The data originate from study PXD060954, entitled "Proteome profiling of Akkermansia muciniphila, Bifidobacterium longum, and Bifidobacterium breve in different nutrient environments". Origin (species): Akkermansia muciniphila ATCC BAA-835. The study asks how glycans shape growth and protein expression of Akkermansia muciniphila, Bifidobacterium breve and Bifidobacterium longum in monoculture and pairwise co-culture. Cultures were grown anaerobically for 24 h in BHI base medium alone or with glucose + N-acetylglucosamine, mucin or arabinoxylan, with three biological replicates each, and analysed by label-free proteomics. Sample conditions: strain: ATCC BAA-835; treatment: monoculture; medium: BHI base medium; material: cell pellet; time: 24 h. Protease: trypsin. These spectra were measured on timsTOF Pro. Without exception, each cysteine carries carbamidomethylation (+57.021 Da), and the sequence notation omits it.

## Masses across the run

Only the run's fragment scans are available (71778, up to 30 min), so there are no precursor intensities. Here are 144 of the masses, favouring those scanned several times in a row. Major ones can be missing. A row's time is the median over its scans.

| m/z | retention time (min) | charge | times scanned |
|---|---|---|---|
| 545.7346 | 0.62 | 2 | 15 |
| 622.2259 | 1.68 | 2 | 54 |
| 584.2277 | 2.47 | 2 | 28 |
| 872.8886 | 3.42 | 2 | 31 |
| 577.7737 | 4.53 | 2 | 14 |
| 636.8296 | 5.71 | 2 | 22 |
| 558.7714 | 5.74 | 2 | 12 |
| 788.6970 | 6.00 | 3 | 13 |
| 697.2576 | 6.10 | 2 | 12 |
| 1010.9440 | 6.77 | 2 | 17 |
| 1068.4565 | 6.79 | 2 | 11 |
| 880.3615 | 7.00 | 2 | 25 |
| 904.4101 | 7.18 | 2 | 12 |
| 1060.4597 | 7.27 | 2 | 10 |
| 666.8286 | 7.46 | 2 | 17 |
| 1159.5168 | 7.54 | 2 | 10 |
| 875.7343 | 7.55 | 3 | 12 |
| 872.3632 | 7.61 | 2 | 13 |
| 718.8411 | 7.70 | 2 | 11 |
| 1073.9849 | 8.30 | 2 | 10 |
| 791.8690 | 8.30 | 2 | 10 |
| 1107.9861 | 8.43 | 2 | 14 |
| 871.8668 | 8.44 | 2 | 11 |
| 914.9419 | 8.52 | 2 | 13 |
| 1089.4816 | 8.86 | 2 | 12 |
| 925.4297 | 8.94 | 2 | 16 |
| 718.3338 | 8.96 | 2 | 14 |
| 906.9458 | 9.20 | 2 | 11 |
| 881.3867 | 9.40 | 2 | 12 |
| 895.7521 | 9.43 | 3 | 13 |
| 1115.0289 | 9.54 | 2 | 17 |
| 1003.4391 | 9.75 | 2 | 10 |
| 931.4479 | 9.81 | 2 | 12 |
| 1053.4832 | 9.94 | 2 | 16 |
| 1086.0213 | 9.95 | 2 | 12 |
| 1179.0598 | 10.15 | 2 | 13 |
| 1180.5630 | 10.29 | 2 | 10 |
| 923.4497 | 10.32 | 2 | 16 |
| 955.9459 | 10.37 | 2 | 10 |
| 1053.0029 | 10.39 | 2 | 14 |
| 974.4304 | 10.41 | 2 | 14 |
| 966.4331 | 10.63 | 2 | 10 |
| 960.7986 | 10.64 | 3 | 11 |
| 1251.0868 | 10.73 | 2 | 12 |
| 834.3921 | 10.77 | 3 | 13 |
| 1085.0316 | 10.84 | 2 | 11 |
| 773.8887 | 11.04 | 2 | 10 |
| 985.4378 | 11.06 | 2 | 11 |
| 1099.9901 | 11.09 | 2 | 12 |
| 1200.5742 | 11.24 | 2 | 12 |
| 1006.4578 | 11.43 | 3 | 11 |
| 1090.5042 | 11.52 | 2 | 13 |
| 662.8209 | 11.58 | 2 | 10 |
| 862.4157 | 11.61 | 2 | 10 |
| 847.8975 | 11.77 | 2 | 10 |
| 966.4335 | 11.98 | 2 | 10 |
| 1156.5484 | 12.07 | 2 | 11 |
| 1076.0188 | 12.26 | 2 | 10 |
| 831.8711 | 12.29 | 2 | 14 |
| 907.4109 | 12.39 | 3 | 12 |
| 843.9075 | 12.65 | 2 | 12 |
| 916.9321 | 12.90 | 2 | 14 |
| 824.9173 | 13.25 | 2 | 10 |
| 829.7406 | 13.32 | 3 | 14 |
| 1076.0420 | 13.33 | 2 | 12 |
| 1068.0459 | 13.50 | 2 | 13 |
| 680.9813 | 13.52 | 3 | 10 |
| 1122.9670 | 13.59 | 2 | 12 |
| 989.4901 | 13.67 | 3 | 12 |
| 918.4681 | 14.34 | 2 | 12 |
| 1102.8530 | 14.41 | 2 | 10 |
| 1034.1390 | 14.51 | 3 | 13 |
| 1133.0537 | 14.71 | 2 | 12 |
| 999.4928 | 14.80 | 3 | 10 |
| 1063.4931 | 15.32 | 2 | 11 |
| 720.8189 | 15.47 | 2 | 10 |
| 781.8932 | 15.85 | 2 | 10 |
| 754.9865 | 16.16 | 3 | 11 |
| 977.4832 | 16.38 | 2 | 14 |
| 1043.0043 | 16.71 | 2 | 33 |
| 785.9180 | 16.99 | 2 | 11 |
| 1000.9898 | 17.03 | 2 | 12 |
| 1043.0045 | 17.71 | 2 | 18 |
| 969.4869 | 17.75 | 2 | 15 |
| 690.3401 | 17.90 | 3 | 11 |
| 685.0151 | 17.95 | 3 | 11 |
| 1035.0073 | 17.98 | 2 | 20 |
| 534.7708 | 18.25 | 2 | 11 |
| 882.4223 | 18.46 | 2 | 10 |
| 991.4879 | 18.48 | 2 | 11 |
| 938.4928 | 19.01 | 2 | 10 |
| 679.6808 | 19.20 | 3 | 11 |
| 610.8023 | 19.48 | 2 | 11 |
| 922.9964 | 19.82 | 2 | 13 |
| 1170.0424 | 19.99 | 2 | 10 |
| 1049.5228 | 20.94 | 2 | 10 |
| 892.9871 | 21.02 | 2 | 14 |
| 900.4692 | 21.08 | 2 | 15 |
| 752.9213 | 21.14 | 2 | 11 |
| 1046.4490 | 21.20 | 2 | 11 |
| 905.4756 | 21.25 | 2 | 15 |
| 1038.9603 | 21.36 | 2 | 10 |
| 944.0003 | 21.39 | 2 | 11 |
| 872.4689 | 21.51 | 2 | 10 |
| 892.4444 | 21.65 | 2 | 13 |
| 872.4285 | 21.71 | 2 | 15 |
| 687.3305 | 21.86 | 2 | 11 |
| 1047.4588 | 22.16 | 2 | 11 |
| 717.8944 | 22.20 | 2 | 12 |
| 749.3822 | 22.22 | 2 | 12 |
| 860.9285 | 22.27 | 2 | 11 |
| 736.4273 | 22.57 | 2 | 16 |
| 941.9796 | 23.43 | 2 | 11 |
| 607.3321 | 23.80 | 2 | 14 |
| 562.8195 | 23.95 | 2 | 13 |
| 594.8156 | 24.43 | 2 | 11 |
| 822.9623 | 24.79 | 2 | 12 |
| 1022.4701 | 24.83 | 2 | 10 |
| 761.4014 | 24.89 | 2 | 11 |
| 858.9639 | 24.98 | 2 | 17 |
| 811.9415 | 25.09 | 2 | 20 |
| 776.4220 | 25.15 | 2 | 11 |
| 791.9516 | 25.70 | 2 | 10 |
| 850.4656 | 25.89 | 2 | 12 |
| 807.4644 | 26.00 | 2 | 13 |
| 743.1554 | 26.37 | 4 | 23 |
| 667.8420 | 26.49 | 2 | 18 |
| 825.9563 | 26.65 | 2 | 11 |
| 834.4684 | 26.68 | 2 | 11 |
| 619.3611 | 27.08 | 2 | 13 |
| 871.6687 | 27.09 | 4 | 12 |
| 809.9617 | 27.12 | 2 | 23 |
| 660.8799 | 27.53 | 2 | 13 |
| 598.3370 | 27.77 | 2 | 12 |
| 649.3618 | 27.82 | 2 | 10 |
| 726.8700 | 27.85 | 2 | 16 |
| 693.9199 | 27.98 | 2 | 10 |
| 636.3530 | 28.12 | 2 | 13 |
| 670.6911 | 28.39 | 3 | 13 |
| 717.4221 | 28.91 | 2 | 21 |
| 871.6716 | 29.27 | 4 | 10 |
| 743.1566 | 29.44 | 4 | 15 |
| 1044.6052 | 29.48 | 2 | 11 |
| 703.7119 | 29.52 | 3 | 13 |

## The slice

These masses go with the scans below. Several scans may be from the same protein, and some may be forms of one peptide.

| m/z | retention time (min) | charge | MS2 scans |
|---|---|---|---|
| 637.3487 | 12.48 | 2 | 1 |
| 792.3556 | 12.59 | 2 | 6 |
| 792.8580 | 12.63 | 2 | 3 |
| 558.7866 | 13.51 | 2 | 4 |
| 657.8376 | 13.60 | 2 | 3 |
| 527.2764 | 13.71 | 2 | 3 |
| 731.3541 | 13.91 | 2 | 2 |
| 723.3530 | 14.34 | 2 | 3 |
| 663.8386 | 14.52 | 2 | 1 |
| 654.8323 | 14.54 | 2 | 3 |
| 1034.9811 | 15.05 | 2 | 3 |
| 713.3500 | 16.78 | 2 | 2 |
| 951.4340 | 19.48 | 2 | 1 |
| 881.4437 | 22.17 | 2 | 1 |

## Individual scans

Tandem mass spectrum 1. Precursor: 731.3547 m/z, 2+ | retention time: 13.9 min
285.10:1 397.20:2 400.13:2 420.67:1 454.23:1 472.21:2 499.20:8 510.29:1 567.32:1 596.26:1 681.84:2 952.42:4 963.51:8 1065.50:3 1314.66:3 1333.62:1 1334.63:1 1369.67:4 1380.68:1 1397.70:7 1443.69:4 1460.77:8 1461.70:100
ID: M(+15.99)HDVPENLLYSK
Confidence in the match: secure, 99%
Other contenders: nothing close
What each peak is:
mz,ion
397.20,y3
510.29,y4
963.51,y8
1314.66,y11
285.10,b2
400.13,b3
499.20,b4
596.26,b5
952.42,b8
1065.50,b9
1461.70,p
454.23,int. PENL
567.32,int. PENLL

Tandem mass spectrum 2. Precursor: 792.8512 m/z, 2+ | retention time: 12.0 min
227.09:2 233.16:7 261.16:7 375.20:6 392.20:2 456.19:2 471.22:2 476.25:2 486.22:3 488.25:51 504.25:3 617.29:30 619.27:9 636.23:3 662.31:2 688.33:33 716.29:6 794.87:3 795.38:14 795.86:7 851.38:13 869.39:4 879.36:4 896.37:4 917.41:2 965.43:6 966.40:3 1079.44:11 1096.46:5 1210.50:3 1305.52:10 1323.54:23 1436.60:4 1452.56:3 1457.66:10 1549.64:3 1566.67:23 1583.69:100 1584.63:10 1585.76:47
ID: FINEDNYAEPSER with an M+1 precursor
Confidence in the match: secure, 99%
Other contenders: nothing close
What each peak is:
mz,ion
488.25,y4
617.29,y5
688.33,y6
851.38,y7
965.43,y8
1323.54,y11
1436.60,y12
261.16,b2
375.20,b3
504.25,b4
619.27,b5
896.37,b7
1096.46,b9
471.22,y4-NH3
1305.52,y11-H2O
716.29,b6-NH3
879.36,b7-NH3
1079.44,b9-NH3
233.16,a2
476.25,a4
1583.69,p

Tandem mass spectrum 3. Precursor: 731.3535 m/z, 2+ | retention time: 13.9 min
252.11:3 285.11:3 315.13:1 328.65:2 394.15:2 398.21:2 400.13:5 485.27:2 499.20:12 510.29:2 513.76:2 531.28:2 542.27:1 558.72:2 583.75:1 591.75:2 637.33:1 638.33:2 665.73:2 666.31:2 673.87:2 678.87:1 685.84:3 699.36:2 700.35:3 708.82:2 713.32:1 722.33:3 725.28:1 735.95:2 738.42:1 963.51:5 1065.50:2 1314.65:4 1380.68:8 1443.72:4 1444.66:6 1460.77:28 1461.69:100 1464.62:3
Same precursor as scan 1 and at about the same time. The peaks in common include that scan's b2, b3, b4, b9, y4, y8 and y11.
ID: M(+15.99)HDVPENLLYSK
Confidence in the match: secure, 99%
Other contenders: nothing close
What each peak is:
mz,ion
510.29,y4
963.51,y8
1314.65,y11
285.11,b2
400.13,b3
499.20,b4
725.28,b6
1065.50,b9
1461.69,p

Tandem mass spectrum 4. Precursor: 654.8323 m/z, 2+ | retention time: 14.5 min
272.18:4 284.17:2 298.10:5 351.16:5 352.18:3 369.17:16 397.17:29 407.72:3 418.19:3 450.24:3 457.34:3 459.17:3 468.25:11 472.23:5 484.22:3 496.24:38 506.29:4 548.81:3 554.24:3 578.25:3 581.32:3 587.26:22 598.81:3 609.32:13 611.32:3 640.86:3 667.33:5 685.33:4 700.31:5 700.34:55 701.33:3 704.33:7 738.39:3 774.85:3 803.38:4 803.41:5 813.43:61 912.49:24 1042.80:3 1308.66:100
ID: (-18.01)-EGEVVIIDGMHK
Confidence in the match: favoured, 75%
Other contenders: nothing close
What each peak is:
mz,ion
284.17,y2
472.23,y4
587.26,y5
700.34,y6
813.43,y7
912.49,y8
506.29,y9²⁺
298.10,b3
397.17,b4
496.24,b5
609.32,b6
468.25,a5
1308.66,p

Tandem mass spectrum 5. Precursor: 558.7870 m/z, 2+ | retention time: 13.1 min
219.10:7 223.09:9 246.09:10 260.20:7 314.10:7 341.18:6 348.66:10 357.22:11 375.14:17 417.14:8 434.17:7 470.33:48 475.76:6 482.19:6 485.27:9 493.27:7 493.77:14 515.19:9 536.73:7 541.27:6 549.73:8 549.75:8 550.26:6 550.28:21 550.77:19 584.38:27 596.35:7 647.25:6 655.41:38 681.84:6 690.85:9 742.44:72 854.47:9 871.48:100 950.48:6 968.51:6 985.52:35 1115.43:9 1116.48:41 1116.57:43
ID: MNESANPILK
Confidence in the match: uncertain, 60%
Other contenders: MNESANPIIK (outside chance, 35%)
These differ only by I and L, which have the same mass.
What each peak is, taking the likeliest candidate:
mz,ion
260.20,y2
470.33,y4
584.38,y5
655.41,y6
742.44,y7
871.48,y8
985.52,y9
493.27,y9²⁺
246.09,b2
375.14,b3
647.25,b6
854.47,y8-NH3
968.51,y9-NH3
515.19,b5-H2O
550.28,p-NH3²⁺
1116.57,p

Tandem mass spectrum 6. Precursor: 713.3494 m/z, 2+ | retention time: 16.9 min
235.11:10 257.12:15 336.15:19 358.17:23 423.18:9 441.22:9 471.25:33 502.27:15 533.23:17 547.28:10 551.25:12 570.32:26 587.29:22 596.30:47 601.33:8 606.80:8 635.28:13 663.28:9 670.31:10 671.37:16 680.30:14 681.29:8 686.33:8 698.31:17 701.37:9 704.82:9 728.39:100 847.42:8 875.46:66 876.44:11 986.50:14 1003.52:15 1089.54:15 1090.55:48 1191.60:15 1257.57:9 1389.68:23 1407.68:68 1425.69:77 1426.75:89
ID: AYTSQFGTVLTTH
Confidence in the match: secure, 99%
Other contenders: nothing close
What each peak is:
mz,ion
257.12,y2
358.17,y3
471.25,y4
570.32,y5
671.37,y6
728.39,y7
875.46,y8
1003.52,y9
502.27,y9²⁺
1090.55,y10
1191.60,y11
596.30,y11²⁺
235.11,b2
336.15,b3
423.18,b4
551.25,b5
698.31,b6
986.50,y9-NH3
587.29,y11-H2O²⁺
533.23,b5-H2O
680.30,b6-H2O
681.29,b6-NH3
670.31,a6
1425.69,p

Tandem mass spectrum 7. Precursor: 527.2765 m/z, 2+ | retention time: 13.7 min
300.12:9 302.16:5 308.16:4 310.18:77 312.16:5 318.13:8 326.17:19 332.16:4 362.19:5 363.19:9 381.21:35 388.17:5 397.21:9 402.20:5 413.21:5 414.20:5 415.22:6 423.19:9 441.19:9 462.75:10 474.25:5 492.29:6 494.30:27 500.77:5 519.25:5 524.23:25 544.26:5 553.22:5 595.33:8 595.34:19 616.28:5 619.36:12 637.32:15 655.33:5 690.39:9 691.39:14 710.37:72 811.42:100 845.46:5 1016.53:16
ID: ELTDTLAYK
Confidence in the match: secure, 99%
Other contenders: nothing close
What each peak is:
mz,ion
310.18,y2
381.21,y3
494.30,y4
595.34,y5
710.37,y6
811.42,y7
462.75,y8²⁺
397.21,y7-H2O²⁺
326.17,b3-H2O
441.19,b4-H2O
655.33,b6-H2O

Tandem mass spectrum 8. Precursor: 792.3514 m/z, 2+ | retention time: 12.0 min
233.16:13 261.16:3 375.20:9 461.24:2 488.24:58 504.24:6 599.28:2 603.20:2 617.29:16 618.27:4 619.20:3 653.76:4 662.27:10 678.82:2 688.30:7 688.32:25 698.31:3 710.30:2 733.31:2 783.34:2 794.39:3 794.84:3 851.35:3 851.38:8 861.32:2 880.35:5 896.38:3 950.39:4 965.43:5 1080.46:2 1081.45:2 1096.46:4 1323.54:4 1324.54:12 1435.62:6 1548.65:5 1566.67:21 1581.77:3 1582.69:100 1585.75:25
ID: FINEDNYAEPSER
Confidence in the match: secure, 99%
Other contenders: nothing close
What each peak is:
mz,ion
488.24,y4
617.29,y5
688.32,y6
851.38,y7
965.43,y8
1080.46,y9
1323.54,y11
662.27,y11²⁺
261.16,b2
375.20,b3
504.24,b4
733.31,b6
896.38,b7
1096.46,b9
599.28,y5-H2O
653.76,y11-NH3²⁺
710.30,y12-NH3²⁺
950.39,b8-NH3
233.16,a2
783.34,p-H2O²⁺

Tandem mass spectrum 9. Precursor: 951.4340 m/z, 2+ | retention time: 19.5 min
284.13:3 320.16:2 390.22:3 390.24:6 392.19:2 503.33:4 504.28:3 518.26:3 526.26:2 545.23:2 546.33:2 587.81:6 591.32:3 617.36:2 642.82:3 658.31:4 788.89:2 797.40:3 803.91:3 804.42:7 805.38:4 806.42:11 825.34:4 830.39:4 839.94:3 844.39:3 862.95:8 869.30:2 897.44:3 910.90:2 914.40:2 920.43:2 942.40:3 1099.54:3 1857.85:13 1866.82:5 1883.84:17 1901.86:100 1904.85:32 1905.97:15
ID: no reliable match

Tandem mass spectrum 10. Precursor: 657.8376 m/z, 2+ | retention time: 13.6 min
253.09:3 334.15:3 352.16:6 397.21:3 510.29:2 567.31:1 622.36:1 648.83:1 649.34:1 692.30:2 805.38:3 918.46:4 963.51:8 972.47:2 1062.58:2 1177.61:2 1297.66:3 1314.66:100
Against scan 3, the neutral mass is about 147.03 Da lighter. Recurring here: scan 3's y4 and y8. Shifted by that mass: scan 3's b3 to 253.09 (b2 here), b4 to 352.16 (b3 here), b9 to 918.46 (b8 here).
ID: HDVPENLLYSK
Confidence in the match: secure, 99%
Other contenders: nothing close
What each peak is:
mz,ion
397.21,y3
510.29,y4
963.51,y8
1062.58,y9
1177.61,y10
253.09,b2
352.16,b3
692.30,b6
805.38,b7
918.46,b8
334.15,b3-H2O
648.83,p-H2O²⁺
1314.66,p
567.31,int. PENLL
649.34,p-H2O²⁺ isotope

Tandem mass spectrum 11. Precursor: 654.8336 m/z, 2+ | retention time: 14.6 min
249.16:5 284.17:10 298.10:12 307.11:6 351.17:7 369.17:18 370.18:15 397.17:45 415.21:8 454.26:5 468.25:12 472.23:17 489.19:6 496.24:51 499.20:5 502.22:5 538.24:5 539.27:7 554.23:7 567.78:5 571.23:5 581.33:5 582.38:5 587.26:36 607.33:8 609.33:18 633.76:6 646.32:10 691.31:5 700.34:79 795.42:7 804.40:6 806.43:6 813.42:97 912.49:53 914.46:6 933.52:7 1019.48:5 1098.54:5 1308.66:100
ID: (-18.01)-EGEVVIIDGMHK
Confidence in the match: favoured, 75%
Other contenders: nothing close
What each peak is:
mz,ion
284.17,y2
415.21,y3
472.23,y4
587.26,y5
700.34,y6
813.42,y7
912.49,y8
298.10,b3
397.17,b4
496.24,b5
609.33,b6
795.42,y7-H2O
468.25,a5
581.33,a6
646.32,p-NH3²⁺
1308.66,p

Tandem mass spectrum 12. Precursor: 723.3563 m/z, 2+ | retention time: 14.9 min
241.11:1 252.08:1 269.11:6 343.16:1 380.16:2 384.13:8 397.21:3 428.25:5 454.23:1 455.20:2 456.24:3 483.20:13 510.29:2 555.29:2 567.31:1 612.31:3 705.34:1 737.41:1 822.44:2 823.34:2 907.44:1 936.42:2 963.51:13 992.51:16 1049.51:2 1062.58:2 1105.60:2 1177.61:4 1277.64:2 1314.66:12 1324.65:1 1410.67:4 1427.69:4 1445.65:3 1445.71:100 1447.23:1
Relative to scan 3, this peptide measures about 15.99 Da lighter. Recurring here: scan 3's y4, y8 and y11. Shifted by that mass: that scan's b2 to 269.11, b3 to 384.13, b4 to 483.20, b9 to 1049.51.
ID: MHDVPENLLYSK
Confidence in the match: secure, 99%
Other contenders: nothing close
What each peak is:
mz,ion
397.21,y3
510.29,y4
737.41,y6
963.51,y8
1062.58,y9
1177.61,y10
1314.66,y11
269.11,b2
384.13,b3
483.20,b4
823.34,b7
936.42,b8
1049.51,b9
241.11,a2
455.20,a4
1445.71,p
454.23,int. PENL
567.31,int. PENLL

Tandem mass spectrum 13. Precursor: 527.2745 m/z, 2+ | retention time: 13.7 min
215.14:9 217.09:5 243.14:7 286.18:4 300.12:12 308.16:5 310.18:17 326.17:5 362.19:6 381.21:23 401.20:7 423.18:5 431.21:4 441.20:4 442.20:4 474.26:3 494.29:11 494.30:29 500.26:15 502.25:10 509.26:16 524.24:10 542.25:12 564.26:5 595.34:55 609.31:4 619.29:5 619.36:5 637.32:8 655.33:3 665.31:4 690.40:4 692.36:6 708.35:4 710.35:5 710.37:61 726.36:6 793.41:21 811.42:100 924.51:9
Same precursor as scan 7 and at about the same time. Shared peaks include scan 7's y2, y3, y4, y5, y6 and y7.
ID: ELTDTLAYK
Confidence in the match: secure, 99%
Other contenders: nothing close
What each peak is:
mz,ion
310.18,y2
381.21,y3
494.30,y4
595.34,y5
710.37,y6
811.42,y7
924.51,y8
243.14,b2
692.36,y6-H2O
793.41,y7-H2O
326.17,b3-H2O
441.20,b4-H2O
542.25,b5-H2O
655.33,b6-H2O
726.36,b7-H2O
215.14,a2
401.20,int. DTLA
431.21,int. LTDT

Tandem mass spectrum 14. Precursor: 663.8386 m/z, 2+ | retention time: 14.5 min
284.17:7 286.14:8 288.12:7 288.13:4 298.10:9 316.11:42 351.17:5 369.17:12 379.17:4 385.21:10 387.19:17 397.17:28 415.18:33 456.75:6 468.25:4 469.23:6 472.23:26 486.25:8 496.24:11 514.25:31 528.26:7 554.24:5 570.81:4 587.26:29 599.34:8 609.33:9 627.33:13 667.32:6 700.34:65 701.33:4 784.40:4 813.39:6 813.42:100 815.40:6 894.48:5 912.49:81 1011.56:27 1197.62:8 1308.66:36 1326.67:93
ID: EGEVVIIDGMHK
Confidence in the match: secure, 99%
Other contenders: nothing close
What each peak is:
mz,ion
284.17,y2
472.23,y4
587.26,y5
700.34,y6
813.42,y7
912.49,y8
456.75,y8²⁺
1011.56,y9
570.81,y10²⁺
1197.62,y11
316.11,b3
415.18,b4
514.25,b5
627.33,b6
894.48,y8-H2O
298.10,b3-H2O
397.17,b4-H2O
496.24,b5-H2O
609.33,b6-H2O
288.12,a3
387.19,a4
486.25,a5
599.34,a6
1326.67,p
286.14,int. GEV
385.21,int. GEVV

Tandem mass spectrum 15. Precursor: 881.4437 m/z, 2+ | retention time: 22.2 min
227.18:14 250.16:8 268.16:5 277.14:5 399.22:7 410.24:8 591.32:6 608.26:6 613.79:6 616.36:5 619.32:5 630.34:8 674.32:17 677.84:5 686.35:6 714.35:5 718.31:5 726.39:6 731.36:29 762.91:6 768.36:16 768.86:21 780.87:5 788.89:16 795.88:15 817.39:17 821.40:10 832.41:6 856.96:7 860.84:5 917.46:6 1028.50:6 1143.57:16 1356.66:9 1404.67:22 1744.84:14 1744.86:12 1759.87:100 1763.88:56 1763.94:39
ID: LIMGFGPDLSPTVDSGR
Confidence in the match: probable, 90%
Other contenders: nothing close
What each peak is:
mz,ion
731.36,y7
1143.57,y11
674.32,y13²⁺
1404.67,y14
768.36,y15²⁺
227.18,b2
619.32,b6
714.35,y7-NH3
1028.50,y10-H2O
768.86,y15²⁺ isotope

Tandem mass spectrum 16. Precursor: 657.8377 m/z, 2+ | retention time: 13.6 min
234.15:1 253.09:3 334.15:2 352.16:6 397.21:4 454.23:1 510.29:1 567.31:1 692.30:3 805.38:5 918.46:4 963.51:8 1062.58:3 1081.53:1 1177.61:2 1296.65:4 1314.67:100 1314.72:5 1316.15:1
Same precursor as scan 10 and at about the same time. Recurring here: scan 10's b6, b7, b8, y3, y4, y8, y9 and y10.
ID: HDVPENLLYSK
Confidence in the match: secure, 99%
Other contenders: nothing close
What each peak is:
mz,ion
234.15,y2
397.21,y3
510.29,y4
963.51,y8
1062.58,y9
1177.61,y10
253.09,b2
352.16,b3
692.30,b6
805.38,b7
918.46,b8
1081.53,b9
334.15,b3-H2O
1314.67,p
454.23,int. PENL
567.31,int. PENLL

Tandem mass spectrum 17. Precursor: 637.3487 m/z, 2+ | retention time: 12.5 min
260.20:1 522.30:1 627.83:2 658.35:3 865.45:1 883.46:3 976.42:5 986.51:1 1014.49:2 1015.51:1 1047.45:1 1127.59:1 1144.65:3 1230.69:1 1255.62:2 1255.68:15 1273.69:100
ID: ETGTIRPGAMLK
Confidence in the match: probable, 90%
Other contenders: nothing close
What each peak is:
mz,ion
260.20,y2
522.30,y10²⁺
1144.65,y11
658.35,b6
883.46,b9
1014.49,b10
1127.59,b11
865.45,b9-H2O
986.51,a10
1273.69,p

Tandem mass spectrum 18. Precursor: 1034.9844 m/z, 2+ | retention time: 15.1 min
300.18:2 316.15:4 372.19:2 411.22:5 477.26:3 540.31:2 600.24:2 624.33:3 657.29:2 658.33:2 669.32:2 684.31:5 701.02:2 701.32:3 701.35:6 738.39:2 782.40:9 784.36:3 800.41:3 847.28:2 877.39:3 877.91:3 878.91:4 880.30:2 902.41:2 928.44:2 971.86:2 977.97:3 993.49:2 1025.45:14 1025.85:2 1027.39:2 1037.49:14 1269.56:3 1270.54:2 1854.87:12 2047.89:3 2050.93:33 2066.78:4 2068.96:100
ID: DVTLGNTVNNEQCFSSGVK
Confidence in the match: probable, 90%
Other contenders: nothing close
What each peak is:
mz,ion
477.26,y5
624.33,y6
784.36,y7
1269.56,y11
1854.87,y17
316.15,b3
701.35,b7
800.41,b8
411.22,b4-H2O
684.31,b7-NH3
782.40,b8-H2O
2068.96,p
372.19,int. GNTV

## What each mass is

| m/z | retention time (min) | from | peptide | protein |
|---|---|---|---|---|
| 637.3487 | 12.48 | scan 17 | ETGTIRPGAMLK | Fucosyltransferase C-terminal domain-containing protein (B2UQ63) |
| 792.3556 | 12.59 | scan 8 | FINEDNYAEPSER | Major facilitator superfamily MFS_1 (B2UR05) |
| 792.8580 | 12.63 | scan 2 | FINEDNYAEPSER with an M+1 precursor | Major facilitator superfamily MFS_1 (B2UR05) |
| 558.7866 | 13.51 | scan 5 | MNESANPILK (I or L uncertain) | Major facilitator superfamily MFS_1 (B2UR05) |
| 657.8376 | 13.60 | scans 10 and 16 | HDVPENLLYSK | gcvH |
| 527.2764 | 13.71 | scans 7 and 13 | ELTDTLAYK | Fucosyltransferase C-terminal domain-containing protein (B2UQ63) |
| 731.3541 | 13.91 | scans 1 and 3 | M(+15.99)HDVPENLLYSK | gcvH |
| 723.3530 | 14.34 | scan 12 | MHDVPENLLYSK | gcvH |
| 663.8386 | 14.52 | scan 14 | EGEVVIIDGMHK | Efflux transporter, RND family, MFP subunit (B2UP68) |
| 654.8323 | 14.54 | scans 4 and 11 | (-18.01)-EGEVVIIDGMHK (uncertain) | Efflux transporter, RND family, MFP subunit (B2UP68), if the peptide is right |
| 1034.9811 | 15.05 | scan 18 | DVTLGNTVNNEQCFSSGVK | Efflux transporter, RND family, MFP subunit (B2UP68) |
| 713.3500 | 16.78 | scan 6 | AYTSQFGTVLTTH | Fucosyltransferase C-terminal domain-containing protein (B2UQ63) |
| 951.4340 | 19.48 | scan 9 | unknown | - |
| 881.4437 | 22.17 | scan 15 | LIMGFGPDLSPTVDSGR | Major facilitator superfamily MFS_1 (B2UR05) |

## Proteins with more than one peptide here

- Scans 1, 3, 10, 12 and 16: 2 peptides of Glycine cleavage system H protein (gcvH, B2UNH3). These scans cover residues 1-12 of its 126 residues.
- Scans 2, 5, 8 and 15: 3 peptides of Major facilitator superfamily MFS_1 (Amuc_1064, B2UR05). These scans cover residues 1-10, 104-120 and 210-222 of its 493 residues.
- Scans 6, 7, 13 and 17: 3 peptides of Fucosyltransferase C-terminal domain-containing protein (Amuc_0762, B2UQ63). These scans cover residues 90-102, 296-307 and 322-330 of its 343 residues.
- Scans 14 and 18: 2 peptides of Efflux transporter, RND family, MFP subunit (Amuc_2029, B2UP68). These scans cover residues 333-363 of its 378 residues. Scans 4 and 11 may belong here too.